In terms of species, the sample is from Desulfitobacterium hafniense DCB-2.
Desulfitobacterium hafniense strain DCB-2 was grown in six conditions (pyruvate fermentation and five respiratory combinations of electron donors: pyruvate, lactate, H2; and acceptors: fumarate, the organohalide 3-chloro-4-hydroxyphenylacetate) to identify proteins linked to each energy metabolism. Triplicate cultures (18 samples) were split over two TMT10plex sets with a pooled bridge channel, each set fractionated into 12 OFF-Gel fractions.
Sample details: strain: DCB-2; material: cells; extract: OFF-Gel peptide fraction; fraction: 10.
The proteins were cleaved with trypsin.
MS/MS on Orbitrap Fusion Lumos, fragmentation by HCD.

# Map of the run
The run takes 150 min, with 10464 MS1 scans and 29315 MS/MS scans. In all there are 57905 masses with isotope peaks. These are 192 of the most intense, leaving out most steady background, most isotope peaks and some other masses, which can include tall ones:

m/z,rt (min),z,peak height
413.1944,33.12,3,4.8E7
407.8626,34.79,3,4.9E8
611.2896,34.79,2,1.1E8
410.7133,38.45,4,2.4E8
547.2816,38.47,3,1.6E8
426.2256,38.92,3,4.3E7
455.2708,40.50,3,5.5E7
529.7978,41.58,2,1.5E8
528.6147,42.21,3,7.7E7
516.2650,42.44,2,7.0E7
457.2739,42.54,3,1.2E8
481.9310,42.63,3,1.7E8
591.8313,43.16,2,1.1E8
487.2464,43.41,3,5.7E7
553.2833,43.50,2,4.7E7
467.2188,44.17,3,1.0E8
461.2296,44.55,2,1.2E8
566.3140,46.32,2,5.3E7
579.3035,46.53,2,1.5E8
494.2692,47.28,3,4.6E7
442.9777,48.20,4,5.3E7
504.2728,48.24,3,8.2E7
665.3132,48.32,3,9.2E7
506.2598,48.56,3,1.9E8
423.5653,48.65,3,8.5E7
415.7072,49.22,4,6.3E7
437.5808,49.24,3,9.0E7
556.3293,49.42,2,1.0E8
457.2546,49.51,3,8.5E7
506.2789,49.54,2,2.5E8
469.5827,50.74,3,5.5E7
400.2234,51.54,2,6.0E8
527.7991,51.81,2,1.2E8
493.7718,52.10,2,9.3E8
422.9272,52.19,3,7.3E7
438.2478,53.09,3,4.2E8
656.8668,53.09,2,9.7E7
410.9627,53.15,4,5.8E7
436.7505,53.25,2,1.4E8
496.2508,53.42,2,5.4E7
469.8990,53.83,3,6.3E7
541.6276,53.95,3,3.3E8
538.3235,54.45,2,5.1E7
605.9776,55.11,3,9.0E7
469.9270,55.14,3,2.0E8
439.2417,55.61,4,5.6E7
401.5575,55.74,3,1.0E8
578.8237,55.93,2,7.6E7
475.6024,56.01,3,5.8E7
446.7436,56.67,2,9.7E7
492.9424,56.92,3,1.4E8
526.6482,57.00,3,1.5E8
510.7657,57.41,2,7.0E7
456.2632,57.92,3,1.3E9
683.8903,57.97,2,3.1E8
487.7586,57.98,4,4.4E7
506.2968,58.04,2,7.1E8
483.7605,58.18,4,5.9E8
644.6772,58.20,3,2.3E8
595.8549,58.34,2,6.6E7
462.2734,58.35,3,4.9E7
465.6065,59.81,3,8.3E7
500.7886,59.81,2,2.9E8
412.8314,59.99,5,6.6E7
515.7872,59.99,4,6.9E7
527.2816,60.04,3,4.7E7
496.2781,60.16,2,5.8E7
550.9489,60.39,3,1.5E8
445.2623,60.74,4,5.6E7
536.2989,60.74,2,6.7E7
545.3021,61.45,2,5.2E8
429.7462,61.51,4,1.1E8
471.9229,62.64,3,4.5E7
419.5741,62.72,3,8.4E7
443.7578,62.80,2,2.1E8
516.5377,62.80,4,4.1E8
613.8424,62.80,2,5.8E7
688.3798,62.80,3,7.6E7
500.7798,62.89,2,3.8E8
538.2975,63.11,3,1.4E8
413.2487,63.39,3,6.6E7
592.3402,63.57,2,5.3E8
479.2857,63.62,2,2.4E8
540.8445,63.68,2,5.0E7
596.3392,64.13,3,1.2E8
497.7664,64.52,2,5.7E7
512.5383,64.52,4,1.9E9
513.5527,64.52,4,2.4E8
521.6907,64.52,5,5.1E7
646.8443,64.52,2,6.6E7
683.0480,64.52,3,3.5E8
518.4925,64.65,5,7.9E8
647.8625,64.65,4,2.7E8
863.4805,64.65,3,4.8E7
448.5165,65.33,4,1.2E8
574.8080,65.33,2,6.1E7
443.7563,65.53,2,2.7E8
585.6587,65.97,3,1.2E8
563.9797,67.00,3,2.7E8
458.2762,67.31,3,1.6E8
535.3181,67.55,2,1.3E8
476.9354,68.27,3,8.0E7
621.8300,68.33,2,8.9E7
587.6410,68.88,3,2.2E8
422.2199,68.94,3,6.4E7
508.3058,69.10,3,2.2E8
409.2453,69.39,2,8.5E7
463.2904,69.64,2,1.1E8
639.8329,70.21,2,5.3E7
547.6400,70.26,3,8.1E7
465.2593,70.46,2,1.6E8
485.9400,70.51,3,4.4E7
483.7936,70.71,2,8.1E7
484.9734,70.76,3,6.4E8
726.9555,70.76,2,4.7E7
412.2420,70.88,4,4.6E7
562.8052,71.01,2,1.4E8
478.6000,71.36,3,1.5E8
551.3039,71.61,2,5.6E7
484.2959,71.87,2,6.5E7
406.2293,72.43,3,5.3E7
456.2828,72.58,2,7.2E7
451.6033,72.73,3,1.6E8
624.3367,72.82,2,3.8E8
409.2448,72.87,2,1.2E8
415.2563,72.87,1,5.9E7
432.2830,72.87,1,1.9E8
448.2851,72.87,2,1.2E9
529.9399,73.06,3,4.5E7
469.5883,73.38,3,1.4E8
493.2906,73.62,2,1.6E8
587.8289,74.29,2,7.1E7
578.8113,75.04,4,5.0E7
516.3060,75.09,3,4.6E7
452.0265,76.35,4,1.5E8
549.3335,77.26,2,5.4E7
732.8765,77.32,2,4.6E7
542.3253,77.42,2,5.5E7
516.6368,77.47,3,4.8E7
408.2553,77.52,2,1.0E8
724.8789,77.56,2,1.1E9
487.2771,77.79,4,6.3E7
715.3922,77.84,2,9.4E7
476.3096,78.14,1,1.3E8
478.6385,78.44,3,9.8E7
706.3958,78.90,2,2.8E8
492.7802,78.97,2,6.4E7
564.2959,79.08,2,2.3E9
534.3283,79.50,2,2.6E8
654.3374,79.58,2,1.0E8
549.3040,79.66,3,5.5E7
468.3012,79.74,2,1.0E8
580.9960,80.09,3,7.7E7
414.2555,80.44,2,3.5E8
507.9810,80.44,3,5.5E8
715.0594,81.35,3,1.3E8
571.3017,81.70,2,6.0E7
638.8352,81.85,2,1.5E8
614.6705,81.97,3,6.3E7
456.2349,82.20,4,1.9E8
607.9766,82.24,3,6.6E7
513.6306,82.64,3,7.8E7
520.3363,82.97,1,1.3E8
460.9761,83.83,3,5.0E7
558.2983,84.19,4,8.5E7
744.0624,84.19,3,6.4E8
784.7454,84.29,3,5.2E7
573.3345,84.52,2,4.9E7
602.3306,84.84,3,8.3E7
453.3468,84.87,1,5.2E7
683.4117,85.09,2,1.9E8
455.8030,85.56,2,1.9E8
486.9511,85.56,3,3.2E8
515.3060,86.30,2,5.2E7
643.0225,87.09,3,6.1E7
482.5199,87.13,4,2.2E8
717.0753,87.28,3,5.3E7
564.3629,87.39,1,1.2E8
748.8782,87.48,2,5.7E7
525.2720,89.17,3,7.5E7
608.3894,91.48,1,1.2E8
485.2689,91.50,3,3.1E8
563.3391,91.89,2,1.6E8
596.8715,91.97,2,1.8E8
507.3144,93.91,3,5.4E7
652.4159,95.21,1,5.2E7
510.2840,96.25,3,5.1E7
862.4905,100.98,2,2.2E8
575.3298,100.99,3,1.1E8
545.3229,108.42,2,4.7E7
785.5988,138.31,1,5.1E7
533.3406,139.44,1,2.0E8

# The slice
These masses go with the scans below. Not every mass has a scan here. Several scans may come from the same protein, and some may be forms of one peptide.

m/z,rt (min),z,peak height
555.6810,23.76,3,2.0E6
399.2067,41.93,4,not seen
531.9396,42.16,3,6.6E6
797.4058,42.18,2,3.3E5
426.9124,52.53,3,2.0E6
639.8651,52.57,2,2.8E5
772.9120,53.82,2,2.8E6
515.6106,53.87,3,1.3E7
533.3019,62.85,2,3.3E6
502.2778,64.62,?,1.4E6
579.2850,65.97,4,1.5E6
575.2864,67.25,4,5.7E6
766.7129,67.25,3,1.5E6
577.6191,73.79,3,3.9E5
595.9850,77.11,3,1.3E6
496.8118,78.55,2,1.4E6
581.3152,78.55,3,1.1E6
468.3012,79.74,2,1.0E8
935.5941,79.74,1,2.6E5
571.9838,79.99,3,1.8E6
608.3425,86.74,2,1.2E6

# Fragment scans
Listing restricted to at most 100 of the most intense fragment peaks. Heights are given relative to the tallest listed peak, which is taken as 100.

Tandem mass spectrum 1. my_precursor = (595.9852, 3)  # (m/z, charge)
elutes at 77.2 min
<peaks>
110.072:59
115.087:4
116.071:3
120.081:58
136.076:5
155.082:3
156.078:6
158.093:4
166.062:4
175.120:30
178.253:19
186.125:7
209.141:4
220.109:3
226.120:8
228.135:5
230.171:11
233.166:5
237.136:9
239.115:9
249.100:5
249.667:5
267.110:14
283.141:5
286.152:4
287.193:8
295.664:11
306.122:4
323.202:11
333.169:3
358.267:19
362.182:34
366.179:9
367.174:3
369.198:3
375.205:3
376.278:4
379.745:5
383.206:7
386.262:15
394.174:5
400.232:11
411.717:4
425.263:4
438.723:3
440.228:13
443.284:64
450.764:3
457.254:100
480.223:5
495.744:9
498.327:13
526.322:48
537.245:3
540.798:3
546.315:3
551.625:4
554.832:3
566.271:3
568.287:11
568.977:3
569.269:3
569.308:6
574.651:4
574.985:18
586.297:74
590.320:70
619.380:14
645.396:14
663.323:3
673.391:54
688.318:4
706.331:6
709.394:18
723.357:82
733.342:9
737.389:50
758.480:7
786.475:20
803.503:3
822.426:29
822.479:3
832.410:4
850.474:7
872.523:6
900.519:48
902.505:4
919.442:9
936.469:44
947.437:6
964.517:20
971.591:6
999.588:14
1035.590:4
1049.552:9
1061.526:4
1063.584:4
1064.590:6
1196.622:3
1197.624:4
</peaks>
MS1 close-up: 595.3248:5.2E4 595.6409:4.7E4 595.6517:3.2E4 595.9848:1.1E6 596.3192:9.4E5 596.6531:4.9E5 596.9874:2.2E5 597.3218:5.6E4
Peaks accounted for: 175.120 y1, 400.232 y3, 457.254 y4, 586.297 y5, 723.357 y6, 362.182 y6++, 822.426 y7, 411.717 y7++, 936.469 y8, 1049.552 y9, 1196.622 y10, 287.193 b1, 386.262 b2, 443.284 b3, 590.320 b4, 737.389 b5, 850.474 b6, 964.517 b7, 1063.584 b8, 158.093 y1-NH3, 286.152 y2-NH3, 383.206 y3-NH3, 440.228 y4-NH3, 568.287 y5-H2O, 569.269 y5-NH3, 706.331 y6-NH3, 919.442 y8-NH3, 663.323 y11-H2O++, 526.322 b4-CH4SO, 673.391 b5-CH4SO, 786.475 b6-CH4SO, 900.519 b7-CH4SO, 999.588 b8-CH4SO, 358.267 a2, 709.394 a5, 822.479 a6, 1035.590 a8, 574.651 precursor-CH4SO+++, 155.082 int. GP, 209.141 int. VH-CO, 226.120 int. PQ, 228.135 int. LN, 237.136 int. VH, 239.115 int. HE-CO, 249.100 int. HE-H2O, 267.110 int. HE, 283.141 int. GPQ, 366.179 int. VHE, 375.205 int. FLN, 480.223 int. NVHE, 110.072 imm. H, 120.081 imm. F, 230.171 cleaved tag
Call: (tmt)-GVGM(ox)FLNVHEGPQR
How sure: almost certain
Source protein: Peptidase M24 (Dhaf_4587, B8FWU0)

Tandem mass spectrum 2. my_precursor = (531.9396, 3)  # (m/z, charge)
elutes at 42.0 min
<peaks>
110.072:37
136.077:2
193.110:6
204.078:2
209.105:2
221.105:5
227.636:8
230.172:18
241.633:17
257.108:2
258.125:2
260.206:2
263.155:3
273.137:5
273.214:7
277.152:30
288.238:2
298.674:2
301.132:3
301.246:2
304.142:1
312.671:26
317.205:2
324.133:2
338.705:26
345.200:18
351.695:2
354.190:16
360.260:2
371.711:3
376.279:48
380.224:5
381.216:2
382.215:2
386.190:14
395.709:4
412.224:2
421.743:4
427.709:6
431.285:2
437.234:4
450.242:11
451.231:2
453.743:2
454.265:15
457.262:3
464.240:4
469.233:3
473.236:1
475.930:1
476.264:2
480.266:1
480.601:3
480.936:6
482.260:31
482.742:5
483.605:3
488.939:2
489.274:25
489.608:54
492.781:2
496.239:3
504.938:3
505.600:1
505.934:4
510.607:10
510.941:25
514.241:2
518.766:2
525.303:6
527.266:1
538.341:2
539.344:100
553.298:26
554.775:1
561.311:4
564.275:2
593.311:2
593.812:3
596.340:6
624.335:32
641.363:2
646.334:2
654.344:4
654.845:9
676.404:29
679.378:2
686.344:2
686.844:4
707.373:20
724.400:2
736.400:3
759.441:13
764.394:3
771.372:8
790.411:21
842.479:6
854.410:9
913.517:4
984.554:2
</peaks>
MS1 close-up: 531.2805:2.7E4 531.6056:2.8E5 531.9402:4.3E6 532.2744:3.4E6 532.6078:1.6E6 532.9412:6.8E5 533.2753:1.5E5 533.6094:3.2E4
Peaks accounted for: 376.279 y1, 539.344 y2, 676.404 y3, 338.705 y3++, 412.224 y4++, 345.200 b1, 482.260 b2, 241.633 b2++, 553.298 b3, 277.152 b3++, 624.335 b4, 312.671 b4++, 771.372 b5, 386.190 b5++, 759.441 y4-CH4SO, 380.224 y4-CH4SO++, 707.373 b5-CH4SO, 854.410 b6-CH4SO, 317.205 a1, 454.265 a2, 525.303 a3, 596.340 a4, 510.607 precursor-CH4SO+++, 209.105 int. HA, 273.137 int. HY-CO, 301.132 int. HY, 110.072 imm. H, 136.077 imm. Y, 230.172 cleaved tag
Call: (tmt)-DHAAM(ox)M(ox)HYK(tmt)
How sure: almost certain
Source protein: Peptidase M24 (Dhaf_4587, B8FWU0)

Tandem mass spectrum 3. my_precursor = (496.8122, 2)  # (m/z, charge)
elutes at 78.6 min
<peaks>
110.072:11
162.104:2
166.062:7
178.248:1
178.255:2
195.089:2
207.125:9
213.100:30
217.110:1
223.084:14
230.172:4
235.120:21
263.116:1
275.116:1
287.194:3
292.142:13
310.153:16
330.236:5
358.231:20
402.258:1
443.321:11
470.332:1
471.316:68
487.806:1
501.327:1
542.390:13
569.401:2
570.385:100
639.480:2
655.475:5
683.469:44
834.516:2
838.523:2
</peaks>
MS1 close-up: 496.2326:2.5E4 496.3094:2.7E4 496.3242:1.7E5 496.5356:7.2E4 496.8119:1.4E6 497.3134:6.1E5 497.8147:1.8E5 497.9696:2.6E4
Peaks accounted for: 213.100 y2, 310.153 y3, 287.194 b1, 358.231 b2, 471.316 b3, 570.385 b4, 683.469 b5, 195.089 y2-H2O, 292.142 y3-H2O, 330.236 a2, 443.321 a3, 542.390 a4, 655.475 a5, 487.806 precursor-H2O++, 207.125 int. PH-CO, 235.120 int. PH, 110.072 imm. H, 230.172 cleaved tag
Call: (tmt)-GALVLPHG
How sure: almost certain
Source protein: Large ribosomal subunit protein uL1 (rplA, B8G1V1)

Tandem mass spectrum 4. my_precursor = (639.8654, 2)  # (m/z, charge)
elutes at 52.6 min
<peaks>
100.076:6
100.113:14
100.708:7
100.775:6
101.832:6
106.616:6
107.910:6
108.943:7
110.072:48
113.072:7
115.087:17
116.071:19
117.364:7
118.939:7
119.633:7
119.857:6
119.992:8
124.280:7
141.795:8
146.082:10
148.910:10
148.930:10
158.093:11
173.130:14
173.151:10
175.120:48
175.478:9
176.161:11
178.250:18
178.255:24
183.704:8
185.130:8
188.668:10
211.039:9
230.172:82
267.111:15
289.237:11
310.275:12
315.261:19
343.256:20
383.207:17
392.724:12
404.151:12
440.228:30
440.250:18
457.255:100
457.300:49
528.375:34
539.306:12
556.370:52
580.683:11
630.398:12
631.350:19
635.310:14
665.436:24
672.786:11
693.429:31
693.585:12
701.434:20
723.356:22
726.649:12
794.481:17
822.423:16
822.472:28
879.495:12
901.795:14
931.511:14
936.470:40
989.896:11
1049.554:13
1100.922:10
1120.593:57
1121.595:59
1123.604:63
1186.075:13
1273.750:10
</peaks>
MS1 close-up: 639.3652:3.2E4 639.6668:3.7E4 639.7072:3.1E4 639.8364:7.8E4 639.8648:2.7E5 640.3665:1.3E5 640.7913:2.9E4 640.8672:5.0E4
Against scan 1, this peptide measures about 507.22 Da lighter. Shared peaks include that scan's y1, y4, y6, y7 and y8. Moved by the same mass: that scan's b6 to 343.256 (b1 here), b7 to 457.300 (b2 here), b8 to 556.370 (b3 here).
Peaks accounted for: 175.120 y1, 457.255 y4, 723.356 y6, 822.423 y7, 936.470 y8, 343.256 b1, 457.300 b2, 556.370 b3, 693.429 b4, 822.472 b5, 879.495 b6, 440.250 b6++, 158.093 y1-NH3, 383.207 y3-NH3, 440.228 y4-NH3, 315.261 a1, 528.375 a3, 665.436 a4, 794.481 a5, 631.350 precursor-NH3++, 267.111 int. HE, 110.072 imm. H, 230.172 cleaved tag
Call: (tmt)-LNVHEGPQR
How sure: almost certain
Source protein: Peptidase M24 (Dhaf_4587, B8FWU0)

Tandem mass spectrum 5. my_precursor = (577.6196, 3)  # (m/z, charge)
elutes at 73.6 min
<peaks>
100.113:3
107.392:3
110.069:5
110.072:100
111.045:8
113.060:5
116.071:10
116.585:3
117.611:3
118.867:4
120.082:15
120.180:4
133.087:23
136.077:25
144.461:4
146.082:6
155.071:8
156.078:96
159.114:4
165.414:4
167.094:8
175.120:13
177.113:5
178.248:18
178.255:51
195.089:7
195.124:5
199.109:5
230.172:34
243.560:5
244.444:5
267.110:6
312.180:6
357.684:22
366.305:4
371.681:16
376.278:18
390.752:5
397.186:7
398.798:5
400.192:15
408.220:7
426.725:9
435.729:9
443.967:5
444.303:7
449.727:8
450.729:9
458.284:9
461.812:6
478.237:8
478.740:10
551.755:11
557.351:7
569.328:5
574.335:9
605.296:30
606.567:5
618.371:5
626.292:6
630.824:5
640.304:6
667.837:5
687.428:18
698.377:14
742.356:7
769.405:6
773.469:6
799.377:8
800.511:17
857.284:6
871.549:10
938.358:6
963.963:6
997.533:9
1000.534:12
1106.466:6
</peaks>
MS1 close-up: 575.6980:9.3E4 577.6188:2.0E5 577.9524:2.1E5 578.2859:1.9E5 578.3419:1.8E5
Peaks accounted for: 156.078 y1, 605.296 b4, 742.356 b5, 371.681 b5++, 799.377 b6, 400.192 b6++, 449.727 b7++, 478.237 b8++, 551.755 b9++, 769.405 y7-CH4SO, 110.072 imm. H, 120.082 imm. F, 230.172 cleaved tag, 478.740 b8++ 13C
Call: (tmt)-C(cam)GTGHGVGM(ox)FLNVH
How sure: almost certain
Source protein: Peptidase M24 (Dhaf_4587, B8FWU0)

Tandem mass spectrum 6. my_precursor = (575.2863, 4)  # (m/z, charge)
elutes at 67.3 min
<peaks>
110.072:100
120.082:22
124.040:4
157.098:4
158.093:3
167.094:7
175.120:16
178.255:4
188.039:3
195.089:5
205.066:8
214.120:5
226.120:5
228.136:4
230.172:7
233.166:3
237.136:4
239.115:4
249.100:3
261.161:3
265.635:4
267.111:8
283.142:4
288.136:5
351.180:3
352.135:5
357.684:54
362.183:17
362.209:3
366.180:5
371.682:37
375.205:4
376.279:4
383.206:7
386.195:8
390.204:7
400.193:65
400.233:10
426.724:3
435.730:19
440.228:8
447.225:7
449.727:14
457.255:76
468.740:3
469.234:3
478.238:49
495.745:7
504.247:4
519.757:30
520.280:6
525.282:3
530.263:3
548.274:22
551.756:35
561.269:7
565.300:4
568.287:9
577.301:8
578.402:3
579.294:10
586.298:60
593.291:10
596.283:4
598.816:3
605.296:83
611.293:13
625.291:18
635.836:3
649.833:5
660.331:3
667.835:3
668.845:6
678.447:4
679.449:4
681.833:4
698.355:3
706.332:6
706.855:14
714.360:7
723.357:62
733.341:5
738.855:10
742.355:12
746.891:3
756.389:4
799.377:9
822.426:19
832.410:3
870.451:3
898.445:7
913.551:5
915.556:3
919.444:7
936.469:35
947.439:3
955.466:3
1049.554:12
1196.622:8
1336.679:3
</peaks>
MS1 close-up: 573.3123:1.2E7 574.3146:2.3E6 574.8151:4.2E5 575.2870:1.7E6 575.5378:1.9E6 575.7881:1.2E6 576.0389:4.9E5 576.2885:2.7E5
Relative to scan 1, this peptide measures about 512.18 Da heavier. The peaks in common include that scan's y4, y5, y6, y6++, y7, y8, y9 and y10. Shifted by that mass: scan 1's b1 to 799.377 (b6 here), b2 to 898.445 (b7 here), b3 to 955.466 (b8 here).
Peaks accounted for: 175.120 y1, 400.233 y3, 457.255 y4, 586.298 y5, 723.357 y6, 362.183 y6++, 822.426 y7, 936.469 y8, 468.740 y8++, 1049.554 y9, 525.282 y9++, 1196.622 y10, 598.816 y10++, 390.204 b1, 447.225 b2, 548.274 b3, 605.296 b4, 742.355 b5, 371.682 b5++, 799.377 b6, 400.193 b6++, 898.445 b7, 449.727 b7++, 955.466 b8, 478.238 b8++, 551.756 b9++, 625.291 b10++, 681.833 b11++, 738.855 b12++, 158.093 y1-NH3, 383.206 y3-NH3, 440.228 y4-NH3, 568.287 y5-H2O, 706.332 y6-NH3, 919.444 y8-NH3, 1336.679 y12-CH4SO, 530.263 b3-H2O, 469.234 b8-H2O++, 362.209 a1, 520.280 a3, 577.301 a4, 714.360 a5, 870.451 a7, 157.098 int. GV, 167.094 int. GH-CO, 195.089 int. GH, 205.066 int. GM(ox), 214.120 int. NV, 226.120 int. PQ, 228.136 int. LN, 233.166 int. FL-CO, 237.136 int. VH, 239.115 int. HE-CO, 249.100 int. HE-H2O, 261.161 int. FL, 267.111 int. HE, 283.142 int. GPQ, 351.180 int. NVH, 352.135 int. GM(ox)F, 366.180 int. VHE, 375.205 int. FLN, 110.072 imm. H, 120.082 imm. F, 230.172 cleaved tag
Call: (tmt)-C(cam)GTGHGVGM(ox)FLNVHEGPQR
How sure: almost certain
Source protein: Peptidase M24 (Dhaf_4587, B8FWU0)

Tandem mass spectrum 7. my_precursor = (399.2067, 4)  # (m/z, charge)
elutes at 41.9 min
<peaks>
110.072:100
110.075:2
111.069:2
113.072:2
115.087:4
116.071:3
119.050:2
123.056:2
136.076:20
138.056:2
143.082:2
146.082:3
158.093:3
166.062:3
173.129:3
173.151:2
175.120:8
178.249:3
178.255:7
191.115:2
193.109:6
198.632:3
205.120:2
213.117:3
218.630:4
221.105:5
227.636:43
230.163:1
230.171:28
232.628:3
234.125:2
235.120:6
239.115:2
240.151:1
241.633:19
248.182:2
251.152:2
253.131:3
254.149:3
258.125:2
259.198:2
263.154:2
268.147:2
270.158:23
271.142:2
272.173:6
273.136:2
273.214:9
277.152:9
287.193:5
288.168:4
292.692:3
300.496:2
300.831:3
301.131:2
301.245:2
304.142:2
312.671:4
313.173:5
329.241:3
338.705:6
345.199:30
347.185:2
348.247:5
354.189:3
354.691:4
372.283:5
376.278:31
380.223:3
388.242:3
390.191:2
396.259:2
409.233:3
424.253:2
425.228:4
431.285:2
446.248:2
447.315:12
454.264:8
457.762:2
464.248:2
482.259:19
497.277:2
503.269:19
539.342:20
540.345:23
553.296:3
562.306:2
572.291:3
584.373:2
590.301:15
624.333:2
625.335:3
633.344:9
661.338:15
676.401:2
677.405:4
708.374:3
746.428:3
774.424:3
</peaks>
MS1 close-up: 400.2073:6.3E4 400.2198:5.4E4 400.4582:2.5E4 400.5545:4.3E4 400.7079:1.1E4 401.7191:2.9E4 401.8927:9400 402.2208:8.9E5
Same neutral mass as scan 2, in a different charge state and at about the same time. Shared peaks include scan 2's b3, b3++, b4, b4++, y1, y2, y3 and y3++.
Peaks accounted for: 376.278 y1, 539.342 y2, 676.401 y3, 338.705 y3++, 345.199 b1, 482.259 b2, 241.633 b2++, 553.296 b3, 277.152 b3++, 624.333 b4, 312.671 b4++, 464.248 b2-H2O, 232.628 b2-H2O++, 268.147 b3-H2O++, 454.264 a2, 115.087 int. AA-CO, 143.082 int. AA, 273.136 int. HY-CO, 301.131 int. HY, 110.072 imm. H, 136.076 imm. Y, 230.171 cleaved tag
Call: (tmt)-DHAAM(ox)M(ox)HYK(tmt)
How sure: almost certain
Source protein: Peptidase M24 (Dhaf_4587, B8FWU0)

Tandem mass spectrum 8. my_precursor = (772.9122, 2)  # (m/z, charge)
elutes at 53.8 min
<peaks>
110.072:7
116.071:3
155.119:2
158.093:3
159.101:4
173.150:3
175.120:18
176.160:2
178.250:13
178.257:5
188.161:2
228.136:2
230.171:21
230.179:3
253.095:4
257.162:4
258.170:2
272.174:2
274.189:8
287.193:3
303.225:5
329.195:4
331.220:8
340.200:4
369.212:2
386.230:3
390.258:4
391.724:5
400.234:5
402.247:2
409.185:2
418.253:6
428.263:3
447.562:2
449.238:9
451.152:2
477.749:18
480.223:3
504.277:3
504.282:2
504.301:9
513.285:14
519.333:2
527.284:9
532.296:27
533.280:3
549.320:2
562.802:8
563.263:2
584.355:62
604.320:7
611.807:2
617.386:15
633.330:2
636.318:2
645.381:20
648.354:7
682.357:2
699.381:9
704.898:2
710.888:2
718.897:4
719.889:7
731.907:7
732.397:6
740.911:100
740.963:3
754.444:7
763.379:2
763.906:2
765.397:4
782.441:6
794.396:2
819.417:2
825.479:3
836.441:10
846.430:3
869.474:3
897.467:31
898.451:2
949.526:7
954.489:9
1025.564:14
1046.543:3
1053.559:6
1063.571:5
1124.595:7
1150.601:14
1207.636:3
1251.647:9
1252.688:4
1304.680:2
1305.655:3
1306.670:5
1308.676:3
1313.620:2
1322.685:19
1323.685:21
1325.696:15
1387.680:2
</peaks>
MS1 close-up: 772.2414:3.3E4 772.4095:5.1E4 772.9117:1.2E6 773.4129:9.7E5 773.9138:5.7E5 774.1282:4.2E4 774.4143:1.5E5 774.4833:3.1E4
Peaks accounted for: 175.120 y1, 274.189 y2, 648.354 y6, 763.379 y7, 331.220 b1, 418.253 b2, 532.296 b3, 645.381 b4, 782.441 b5, 897.467 b6, 449.238 b6++, 954.489 b7, 477.749 b7++, 1053.559 b8, 527.284 b8++, 1124.595 b9, 562.802 b9++, 636.318 b10++, 158.093 y1-NH3, 257.162 y2-NH3, 428.263 y4-CH4SO, 584.355 y6-CH4SO, 699.381 y7-CH4SO, 836.441 y8-CH4SO, 949.526 y9-CH4SO, 1063.571 y10-CH4SO, 1150.601 y11-CH4SO, 1207.636 b10-CH4SO, 303.225 a1, 390.258 a2, 504.301 a3, 617.386 a4, 754.444 a5, 869.474 a6, 1025.564 a8, 740.911 precursor-CH4SO++, 763.906 precursor-H2O++, 228.136 int. GVA, 409.185 int. HDGV, 480.223 int. NIHD, 110.072 imm. H, 230.171 cleaved tag
Call: (tmt)-TSNIHDGVAM(ox)VR
How sure: almost certain
Source protein: Peptidase M24 (Dhaf_4587, B8FWU0)

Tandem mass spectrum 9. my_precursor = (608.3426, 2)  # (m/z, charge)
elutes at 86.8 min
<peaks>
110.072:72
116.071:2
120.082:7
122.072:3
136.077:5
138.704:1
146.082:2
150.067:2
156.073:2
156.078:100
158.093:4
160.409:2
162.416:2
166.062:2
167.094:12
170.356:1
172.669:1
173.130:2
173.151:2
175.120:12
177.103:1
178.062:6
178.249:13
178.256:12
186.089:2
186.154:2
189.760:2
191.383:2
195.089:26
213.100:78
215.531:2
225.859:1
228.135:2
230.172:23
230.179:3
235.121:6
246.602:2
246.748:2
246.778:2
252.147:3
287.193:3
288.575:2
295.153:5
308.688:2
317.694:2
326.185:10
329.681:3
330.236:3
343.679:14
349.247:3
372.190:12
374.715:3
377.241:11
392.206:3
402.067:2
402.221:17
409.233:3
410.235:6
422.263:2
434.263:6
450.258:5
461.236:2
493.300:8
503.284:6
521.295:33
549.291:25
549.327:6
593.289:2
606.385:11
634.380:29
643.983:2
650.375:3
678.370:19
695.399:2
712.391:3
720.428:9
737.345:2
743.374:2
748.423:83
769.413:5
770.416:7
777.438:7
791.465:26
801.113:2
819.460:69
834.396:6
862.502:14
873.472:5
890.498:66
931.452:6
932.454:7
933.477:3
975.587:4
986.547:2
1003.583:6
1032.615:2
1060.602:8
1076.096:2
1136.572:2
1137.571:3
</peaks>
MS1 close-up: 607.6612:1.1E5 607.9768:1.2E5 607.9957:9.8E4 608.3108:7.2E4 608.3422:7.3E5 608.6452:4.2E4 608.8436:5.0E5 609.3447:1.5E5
Peaks accounted for: 156.078 y1, 213.100 y2, 326.185 y3, 377.241 b1, 434.263 b2, 521.295 b3, 634.380 b4, 748.423 b5, 819.460 b6, 890.498 b7, 1003.583 b8, 1060.602 b9, 195.089 y2-H2O, 503.284 b3-H2O, 873.472 b7-NH3, 349.247 a1, 493.300 a3, 606.385 a4, 720.428 a5, 791.465 a6, 862.502 a7, 975.587 a8, 1032.615 a9, 158.093 int. NA-CO, 186.089 int. NA, 228.135 int. LN, 372.190 int. GSLN, 110.072 imm. H, 120.082 imm. F, 230.172 cleaved tag
Call: (tmt)-FGSLNAAIGH
How sure: almost certain
Source protein: Cobalamin synthesis protein P47K (Dhaf_1916, B8FR41)

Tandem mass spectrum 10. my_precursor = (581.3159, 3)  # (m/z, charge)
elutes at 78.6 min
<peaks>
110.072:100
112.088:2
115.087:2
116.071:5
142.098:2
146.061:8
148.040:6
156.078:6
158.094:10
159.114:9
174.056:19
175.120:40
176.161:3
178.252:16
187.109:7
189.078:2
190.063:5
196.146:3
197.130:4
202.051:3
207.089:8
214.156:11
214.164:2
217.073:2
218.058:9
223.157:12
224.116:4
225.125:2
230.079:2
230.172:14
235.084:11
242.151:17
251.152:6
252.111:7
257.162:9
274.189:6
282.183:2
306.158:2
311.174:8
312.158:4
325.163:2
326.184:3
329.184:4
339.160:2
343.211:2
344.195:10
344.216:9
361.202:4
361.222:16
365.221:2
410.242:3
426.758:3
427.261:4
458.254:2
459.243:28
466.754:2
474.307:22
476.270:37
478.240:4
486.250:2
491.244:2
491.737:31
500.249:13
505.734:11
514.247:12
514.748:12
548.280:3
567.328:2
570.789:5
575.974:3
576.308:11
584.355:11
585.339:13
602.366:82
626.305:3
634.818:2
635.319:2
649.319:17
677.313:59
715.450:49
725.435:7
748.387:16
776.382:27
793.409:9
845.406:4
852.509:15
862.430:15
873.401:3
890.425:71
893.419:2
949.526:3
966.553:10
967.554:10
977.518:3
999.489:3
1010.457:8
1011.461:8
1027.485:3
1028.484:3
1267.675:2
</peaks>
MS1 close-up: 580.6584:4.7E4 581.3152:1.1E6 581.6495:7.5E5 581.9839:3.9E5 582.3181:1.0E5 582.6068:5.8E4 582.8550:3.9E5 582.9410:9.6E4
Peaks accounted for: 175.120 y1, 274.189 y2, 361.222 y3, 474.307 y4, 602.366 y5, 715.450 y6, 852.509 y7, 426.758 y7++, 966.553 y8, 344.216 b1, 459.243 b2, 677.313 b3, 776.382 b4, 890.425 b5, 1027.485 b6, 514.247 b6++, 570.789 b7++, 634.818 b8++, 158.094 y1-NH3, 257.162 y2-NH3, 343.211 y3-H2O, 344.195 y3-NH3, 584.355 y5-H2O, 585.339 y5-NH3, 949.526 y8-NH3, 873.401 b5-NH3, 1010.457 b6-NH3, 505.734 b6-NH3++, 626.305 b8-NH3++, 649.319 a3, 748.387 a4, 862.430 a5, 999.489 a6, 159.114 int. SV-CO, 187.109 int. SV, 214.156 int. IQ-CO, 223.157 int. HI-CO, 224.116 int. NH-CO, 242.151 int. IQ, 251.152 int. HI, 252.111 int. NH, 311.174 int. QIS-H2O, 329.184 int. QIS, 110.072 imm. H, 112.088 imm. R-NH3, 230.172 cleaved tag, 427.261 y7++ 13C, 514.748 b6++ 13C, 635.319 b8++ 13C, 967.554 y8 13C, 1011.461 b6-NH3 13C
Call: (tmt)-NDW(diox)VNHIQISVR
How sure: highly likely
Source protein: GCN5-related N-acetyltransferase (Dhaf_3210, B8G1H7)

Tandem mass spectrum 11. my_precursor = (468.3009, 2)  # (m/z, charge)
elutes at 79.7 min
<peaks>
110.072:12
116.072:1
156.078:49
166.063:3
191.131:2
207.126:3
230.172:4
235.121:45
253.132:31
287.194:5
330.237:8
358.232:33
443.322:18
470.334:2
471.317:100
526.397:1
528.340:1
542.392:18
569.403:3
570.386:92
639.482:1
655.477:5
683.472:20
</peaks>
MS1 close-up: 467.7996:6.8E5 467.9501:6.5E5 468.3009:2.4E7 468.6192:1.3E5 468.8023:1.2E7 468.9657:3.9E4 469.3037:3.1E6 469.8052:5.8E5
Compared with scan 3, this peptide measures about 57.02 Da lighter. The peaks in common include scan 3's b1, b2, b3, b4 and b5. Shifted by that mass: scan 3's y2 to 156.078 (y1 here), y3 to 253.132 (y2 here).
Peaks accounted for: 156.078 y1, 253.132 y2, 287.194 b1, 358.232 b2, 471.317 b3, 570.386 b4, 683.472 b5, 235.121 y2-H2O, 330.237 a2, 443.322 a3, 542.392 a4, 655.477 a5, 110.072 imm. H, 230.172 cleaved tag
Call: (tmt)-GALVLPH
How sure: almost certain
Source protein: Large ribosomal subunit protein uL1 (rplA, B8G1V1)

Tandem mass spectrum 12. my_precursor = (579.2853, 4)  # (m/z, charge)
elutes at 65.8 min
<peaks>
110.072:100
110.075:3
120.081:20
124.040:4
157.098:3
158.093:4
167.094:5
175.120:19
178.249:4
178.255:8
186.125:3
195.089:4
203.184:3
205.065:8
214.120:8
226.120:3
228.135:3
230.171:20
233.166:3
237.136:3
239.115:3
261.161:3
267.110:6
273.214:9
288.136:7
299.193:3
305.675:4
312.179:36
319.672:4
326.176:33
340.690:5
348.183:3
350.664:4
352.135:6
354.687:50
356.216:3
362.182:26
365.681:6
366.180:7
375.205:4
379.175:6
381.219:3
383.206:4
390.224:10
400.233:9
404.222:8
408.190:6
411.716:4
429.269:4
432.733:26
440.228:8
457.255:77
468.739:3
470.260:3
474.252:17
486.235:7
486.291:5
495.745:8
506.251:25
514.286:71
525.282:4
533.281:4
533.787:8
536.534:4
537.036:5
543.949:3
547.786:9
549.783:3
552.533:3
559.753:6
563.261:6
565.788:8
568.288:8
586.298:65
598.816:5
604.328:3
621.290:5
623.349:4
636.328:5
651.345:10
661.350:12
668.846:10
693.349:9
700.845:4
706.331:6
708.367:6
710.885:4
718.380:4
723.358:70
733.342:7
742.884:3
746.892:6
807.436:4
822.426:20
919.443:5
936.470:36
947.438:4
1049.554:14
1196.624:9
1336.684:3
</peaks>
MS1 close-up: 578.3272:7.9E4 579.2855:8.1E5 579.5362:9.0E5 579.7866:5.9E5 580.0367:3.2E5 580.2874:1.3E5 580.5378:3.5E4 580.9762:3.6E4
Peaks accounted for: 175.120 y1, 400.233 y3, 457.255 y4, 586.298 y5, 723.358 y6, 362.182 y6++, 822.426 y7, 411.716 y7++, 936.470 y8, 468.739 y8++, 1049.554 y9, 525.282 y9++, 1196.624 y10, 598.816 y10++, 700.845 y12++, 408.190 b6++, 486.235 b8++, 559.753 b9++, 158.093 y1-NH3, 383.206 y3-NH3, 440.228 y4-NH3, 568.288 y5-H2O, 706.331 y6-NH3, 919.443 y8-NH3, 1336.684 y12-CH4SO, 668.846 y12-CH4SO++, 157.098 int. GV, 186.125 int. NV-CO, 205.065 int. GM(ox), 214.120 int. NV, 226.120 int. PQ, 228.135 int. LN, 233.166 int. FL-CO, 237.136 int. VH, 239.115 int. HE-CO, 261.161 int. FL, 267.110 int. HE, 352.135 int. GM(ox)F, 366.180 int. VHE, 375.205 int. FLN, 110.072 imm. H, 120.081 imm. F, 230.171 cleaved tag
Call: (tmt)-C(cam)GTGH(ox)GVGM(ox)FLNVHEGPQR
How sure: less likely
Source protein: Peptidase M24 (Dhaf_4587, B8FWU0), if the peptide is right

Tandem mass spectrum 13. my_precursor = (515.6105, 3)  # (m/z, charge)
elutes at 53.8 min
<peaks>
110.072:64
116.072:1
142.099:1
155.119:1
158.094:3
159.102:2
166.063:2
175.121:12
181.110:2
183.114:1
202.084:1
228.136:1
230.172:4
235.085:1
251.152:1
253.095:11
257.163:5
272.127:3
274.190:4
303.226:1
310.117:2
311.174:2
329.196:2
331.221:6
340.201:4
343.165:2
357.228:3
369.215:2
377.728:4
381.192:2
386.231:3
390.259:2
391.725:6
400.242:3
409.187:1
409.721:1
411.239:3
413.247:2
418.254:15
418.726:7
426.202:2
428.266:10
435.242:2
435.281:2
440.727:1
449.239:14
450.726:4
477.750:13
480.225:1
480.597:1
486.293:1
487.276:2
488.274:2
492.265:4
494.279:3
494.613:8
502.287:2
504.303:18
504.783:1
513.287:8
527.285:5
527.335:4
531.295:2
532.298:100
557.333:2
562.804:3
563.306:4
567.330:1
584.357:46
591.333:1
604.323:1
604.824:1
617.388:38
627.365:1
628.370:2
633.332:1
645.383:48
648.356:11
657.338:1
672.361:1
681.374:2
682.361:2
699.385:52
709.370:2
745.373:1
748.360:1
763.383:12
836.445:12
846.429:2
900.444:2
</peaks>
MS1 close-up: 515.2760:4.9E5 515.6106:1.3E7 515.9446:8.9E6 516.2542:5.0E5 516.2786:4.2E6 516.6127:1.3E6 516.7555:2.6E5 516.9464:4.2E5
Same neutral mass as scan 8, at another charge and at about the same time. The peaks in common include scan 8's b6++, b7++, b8++, b9++, y1, y2, y6 and y7.
Peaks accounted for: 175.121 y1, 274.190 y2, 492.265 y4, 591.333 y5, 648.356 y6, 763.383 y7, 900.444 y8, 450.726 y8++, 331.221 b1, 418.254 b2, 532.298 b3, 645.383 b4, 391.725 b5++, 449.239 b6++, 477.750 b7++, 527.285 b8++, 562.804 b9++, 158.094 y1-NH3, 257.163 y2-NH3, 357.228 y3-CH4SO, 428.266 y4-CH4SO, 527.335 y5-CH4SO, 584.357 y6-CH4SO, 699.385 y7-CH4SO, 745.373 y7-H2O, 836.445 y8-CH4SO, 418.726 y8-CH4SO++, 400.242 b2-H2O, 440.727 b6-NH3++, 303.226 a1, 390.259 a2, 504.303 a3, 617.388 a4, 494.279 precursor-CH4SO+++, 202.084 int. SN, 228.136 int. NI, 251.152 int. IH, 253.095 int. HD, 272.127 int. DGV, 310.117 int. HDG, 343.165 int. DGVA, 409.187 int. HDGV, 480.225 int. NIHD, 110.072 imm. H, 230.172 cleaved tag, 563.306 b9++ 13C
Call: (tmt)-TSNIHDGVAM(ox)VR
How sure: almost certain
Source protein: Peptidase M24 (Dhaf_4587, B8FWU0)

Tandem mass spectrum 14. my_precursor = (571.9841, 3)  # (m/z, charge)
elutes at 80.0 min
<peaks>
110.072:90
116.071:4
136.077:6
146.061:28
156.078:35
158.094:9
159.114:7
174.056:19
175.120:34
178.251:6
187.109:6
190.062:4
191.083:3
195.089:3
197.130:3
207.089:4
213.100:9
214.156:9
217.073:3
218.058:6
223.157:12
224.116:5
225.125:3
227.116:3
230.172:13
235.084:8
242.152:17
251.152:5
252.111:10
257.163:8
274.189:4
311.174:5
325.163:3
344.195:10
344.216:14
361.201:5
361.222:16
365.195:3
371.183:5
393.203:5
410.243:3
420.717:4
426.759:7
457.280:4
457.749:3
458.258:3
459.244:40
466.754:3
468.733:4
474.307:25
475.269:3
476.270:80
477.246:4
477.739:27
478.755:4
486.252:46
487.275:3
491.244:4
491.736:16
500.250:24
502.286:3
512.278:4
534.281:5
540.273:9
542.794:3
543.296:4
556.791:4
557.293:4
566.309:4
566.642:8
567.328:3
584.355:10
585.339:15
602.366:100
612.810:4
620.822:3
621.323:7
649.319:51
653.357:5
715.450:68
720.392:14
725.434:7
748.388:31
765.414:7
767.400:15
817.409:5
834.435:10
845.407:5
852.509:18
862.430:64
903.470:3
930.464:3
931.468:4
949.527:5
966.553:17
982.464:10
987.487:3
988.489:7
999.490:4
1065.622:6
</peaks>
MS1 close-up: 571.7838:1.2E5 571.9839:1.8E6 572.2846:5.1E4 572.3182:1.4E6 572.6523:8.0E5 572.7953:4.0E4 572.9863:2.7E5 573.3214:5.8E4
Compared with scan 10, the neutral mass is about 28.00 Da lighter. The peaks in common include scan 10's y2, y3, y4, y5, y6, y7, y7++ and y8. Moved by the same mass, divided by the ion's charge: that scan's b3 to 649.319, b4 to 748.388, b5 to 862.430, b6 to 999.490, b6++ to 500.250.
Peaks accounted for: 175.120 y1, 274.189 y2, 361.222 y3, 474.307 y4, 602.366 y5, 715.450 y6, 852.509 y7, 426.759 y7++, 966.553 y8, 1065.622 y9, 344.216 b1, 459.244 b2, 649.319 b3, 748.388 b4, 862.430 b5, 999.490 b6, 500.250 b6++, 556.791 b7++, 620.822 b8++, 158.094 y1-NH3, 257.163 y2-NH3, 344.195 y3-NH3, 457.280 y4-NH3, 584.355 y5-H2O, 585.339 y5-NH3, 949.527 y8-NH3, 475.269 y8-NH3++, 845.407 b5-NH3, 982.464 b6-NH3, 491.244 b6-H2O++, 491.736 b6-NH3++, 621.323 a3, 720.392 a4, 834.435 a5, 566.309 precursor-NH3+++, 159.114 int. SV-CO, 187.109 int. SV, 214.156 int. IQ-CO, 223.157 int. HI-CO, 224.116 int. NH-CO, 242.152 int. IQ, 251.152 int. HI, 252.111 int. NH, 365.195 int. NHI, 110.072 imm. H, 230.172 cleaved tag, 557.293 b7++ 13C
Call: (tmt)-NDW(kyn)VNHIQISVR
How sure: highly likely
Source protein: GCN5-related N-acetyltransferase (Dhaf_3210, B8G1H7)

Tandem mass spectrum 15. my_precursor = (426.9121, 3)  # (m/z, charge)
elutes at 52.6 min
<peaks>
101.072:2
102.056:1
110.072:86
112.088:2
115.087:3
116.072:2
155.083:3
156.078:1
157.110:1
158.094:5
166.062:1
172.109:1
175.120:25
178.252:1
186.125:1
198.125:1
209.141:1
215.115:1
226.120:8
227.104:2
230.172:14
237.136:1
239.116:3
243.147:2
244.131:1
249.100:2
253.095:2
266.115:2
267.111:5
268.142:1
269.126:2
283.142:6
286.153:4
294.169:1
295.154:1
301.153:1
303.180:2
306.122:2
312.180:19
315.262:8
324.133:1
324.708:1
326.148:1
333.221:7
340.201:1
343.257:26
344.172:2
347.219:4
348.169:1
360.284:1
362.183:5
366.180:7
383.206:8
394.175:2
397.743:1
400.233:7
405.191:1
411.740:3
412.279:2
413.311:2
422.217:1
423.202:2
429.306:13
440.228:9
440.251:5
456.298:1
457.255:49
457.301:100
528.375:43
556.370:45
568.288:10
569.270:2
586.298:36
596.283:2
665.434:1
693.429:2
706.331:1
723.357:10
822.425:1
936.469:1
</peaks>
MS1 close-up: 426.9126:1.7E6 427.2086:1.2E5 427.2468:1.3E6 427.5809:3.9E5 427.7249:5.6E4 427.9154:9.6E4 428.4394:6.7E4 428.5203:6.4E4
The same neutral mass as scan 4, in a different charge state and at about the same time. The peaks in common include that scan's b3, b4, b6++, y1, y4, y6, y7 and y8.
Peaks accounted for: 175.120 y1, 303.180 y2, 400.233 y3, 457.255 y4, 586.298 y5, 723.357 y6, 362.183 y6++, 822.425 y7, 936.469 y8, 343.257 b1, 457.301 b2, 556.370 b3, 693.429 b4, 347.219 b4++, 411.740 b5++, 440.251 b6++, 157.110 y1-H2O, 158.094 y1-NH3, 286.153 y2-NH3, 383.206 y3-NH3, 440.228 y4-NH3, 568.288 y5-H2O, 569.270 y5-NH3, 706.331 y6-NH3, 315.262 a1, 429.306 a2, 528.375 a3, 665.434 a4, 155.083 int. GP, 198.125 int. PQ-CO, 209.141 int. VH-CO, 226.120 int. PQ, 237.136 int. VH, 239.116 int. HE-CO, 249.100 int. HE-H2O, 267.111 int. HE, 283.142 int. GPQ, 306.122 int. HEG-H2O, 324.133 int. HEG, 348.169 int. VHE-H2O, 366.180 int. VHE, 423.202 int. VHEG, 101.072 imm. Q, 102.056 imm. E, 110.072 imm. H, 112.088 imm. R-NH3, 230.172 cleaved tag
Call: (tmt)-LNVHEGPQR
How sure: almost certain
Source protein: Peptidase M24 (Dhaf_4587, B8FWU0)

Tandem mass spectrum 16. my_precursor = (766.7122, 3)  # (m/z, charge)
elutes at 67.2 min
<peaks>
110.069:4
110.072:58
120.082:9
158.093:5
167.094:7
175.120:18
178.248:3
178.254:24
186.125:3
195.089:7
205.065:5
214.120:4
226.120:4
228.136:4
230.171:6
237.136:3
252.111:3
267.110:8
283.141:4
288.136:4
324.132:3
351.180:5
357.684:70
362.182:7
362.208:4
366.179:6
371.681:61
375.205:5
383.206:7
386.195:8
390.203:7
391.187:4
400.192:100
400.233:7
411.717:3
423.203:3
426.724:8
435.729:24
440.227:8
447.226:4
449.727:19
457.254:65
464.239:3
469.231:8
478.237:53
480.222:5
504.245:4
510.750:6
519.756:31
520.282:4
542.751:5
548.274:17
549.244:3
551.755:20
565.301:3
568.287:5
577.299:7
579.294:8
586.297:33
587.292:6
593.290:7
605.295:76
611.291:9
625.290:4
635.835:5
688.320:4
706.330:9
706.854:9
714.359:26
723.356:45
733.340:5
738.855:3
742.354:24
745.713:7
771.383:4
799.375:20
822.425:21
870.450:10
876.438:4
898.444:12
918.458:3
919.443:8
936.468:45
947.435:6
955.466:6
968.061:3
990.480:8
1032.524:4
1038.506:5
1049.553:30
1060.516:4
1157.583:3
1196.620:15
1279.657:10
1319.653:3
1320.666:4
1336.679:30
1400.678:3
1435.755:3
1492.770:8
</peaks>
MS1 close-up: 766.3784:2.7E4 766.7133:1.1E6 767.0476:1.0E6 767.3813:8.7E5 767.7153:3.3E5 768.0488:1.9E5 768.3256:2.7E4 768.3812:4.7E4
The same neutral mass as scan 6, at another charge and at about the same time. Shared peaks include that scan's y4, y5, y6, y6++, y7, y8, y9 and y10.
Peaks accounted for: 175.120 y1, 400.233 y3, 457.254 y4, 586.297 y5, 723.356 y6, 362.182 y6++, 822.425 y7, 411.717 y7++, 936.468 y8, 1049.553 y9, 1196.620 y10, 1400.678 y12, 390.203 b1, 447.226 b2, 548.274 b3, 605.295 b4, 742.354 b5, 371.681 b5++, 799.375 b6, 400.192 b6++, 898.444 b7, 449.727 b7++, 955.466 b8, 478.237 b8++, 551.755 b9++, 625.290 b10++, 738.855 b12++, 158.093 y1-NH3, 383.206 y3-NH3, 440.227 y4-NH3, 568.287 y5-H2O, 706.330 y6-NH3, 918.458 y8-H2O, 919.443 y8-NH3, 1032.524 y9-NH3, 1279.657 y11-CH4SO, 1336.679 y12-CH4SO, 1435.755 y13-CH4SO, 1492.770 y14-CH4SO, 391.187 b6-H2O++, 469.231 b8-H2O++, 1038.506 b9-CH4SO, 542.751 b9-H2O++, 362.208 a1, 520.282 a3, 577.299 a4, 714.359 a5, 771.383 a6, 870.450 a7, 167.094 int. GH-CO, 186.125 int. NV-CO, 195.089 int. GH, 205.065 int. GM(ox), 214.120 int. NV, 226.120 int. PQ, 228.136 int. LN, 237.136 int. VH, 252.111 int. GHG, 267.110 int. HE, 283.141 int. GPQ, 324.132 int. HEG, 351.180 int. NVH, 366.179 int. VHE, 375.205 int. FLN, 423.203 int. VHEG, 480.222 int. NVHE, 110.072 imm. H, 120.082 imm. F, 230.171 cleaved tag
Call: (tmt)-C(cam)GTGHGVGM(ox)FLNVHEGPQR
How sure: almost certain
Source protein: Peptidase M24 (Dhaf_4587, B8FWU0)

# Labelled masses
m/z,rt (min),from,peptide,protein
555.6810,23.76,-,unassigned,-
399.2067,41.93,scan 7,(tmt)-DHAAM(ox)M(ox)HYK(tmt),Peptidase M24 (B8FWU0)
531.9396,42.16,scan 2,(tmt)-DHAAM(ox)M(ox)HYK(tmt),Peptidase M24 (B8FWU0)
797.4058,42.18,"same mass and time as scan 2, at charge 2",(tmt)-DHAAM(ox)M(ox)HYK(tmt),Peptidase M24 (B8FWU0)
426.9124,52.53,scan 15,(tmt)-LNVHEGPQR,Peptidase M24 (B8FWU0)
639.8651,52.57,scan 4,(tmt)-LNVHEGPQR,Peptidase M24 (B8FWU0)
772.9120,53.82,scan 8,(tmt)-TSNIHDGVAM(ox)VR,Peptidase M24 (B8FWU0)
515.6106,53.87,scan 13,(tmt)-TSNIHDGVAM(ox)VR,Peptidase M24 (B8FWU0)
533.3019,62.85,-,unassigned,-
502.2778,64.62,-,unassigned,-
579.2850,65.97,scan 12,(tmt)-C(cam)GTGH(ox)GVGM(ox)FLNVHEGPQR (only a guess),"Peptidase M24 (B8FWU0), if the peptide is right"
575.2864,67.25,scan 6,(tmt)-C(cam)GTGHGVGM(ox)FLNVHEGPQR,Peptidase M24 (B8FWU0)
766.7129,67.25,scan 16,(tmt)-C(cam)GTGHGVGM(ox)FLNVHEGPQR,Peptidase M24 (B8FWU0)
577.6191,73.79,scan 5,(tmt)-C(cam)GTGHGVGM(ox)FLNVH,Peptidase M24 (B8FWU0)
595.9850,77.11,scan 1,(tmt)-GVGM(ox)FLNVHEGPQR,Peptidase M24 (B8FWU0)
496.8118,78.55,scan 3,(tmt)-GALVLPHG,rplA
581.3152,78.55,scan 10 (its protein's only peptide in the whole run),(tmt)-NDW(diox)VNHIQISVR,GCN5-related N-acetyltransferase (B8G1H7) (rests on one peptide)
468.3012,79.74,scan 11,(tmt)-GALVLPH,rplA
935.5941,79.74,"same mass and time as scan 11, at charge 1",(tmt)-GALVLPH,rplA
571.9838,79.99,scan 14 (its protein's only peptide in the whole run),(tmt)-NDW(kyn)VNHIQISVR,GCN5-related N-acetyltransferase (B8G1H7) (rests on one peptide)
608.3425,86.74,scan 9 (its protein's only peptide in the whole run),(tmt)-FGSLNAAIGH,Cobalamin synthesis protein P47K (B8FR41) (rests on one peptide)

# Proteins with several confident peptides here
- Scans 1, 2, 4, 5, 6, 7, 8, 13, 15 and 16: 6 peptides of Peptidase M24 (Dhaf_4587, B8FWU0). These scans cover residues 312-323, 369-377 and 465-483 of its 590 residues. Scan 12 may belong here too.
- Scans 3 and 11: 2 peptides of Large ribosomal subunit protein uL1 (rplA, B8G1V1). These scans cover residues 61-68 of its 230 residues.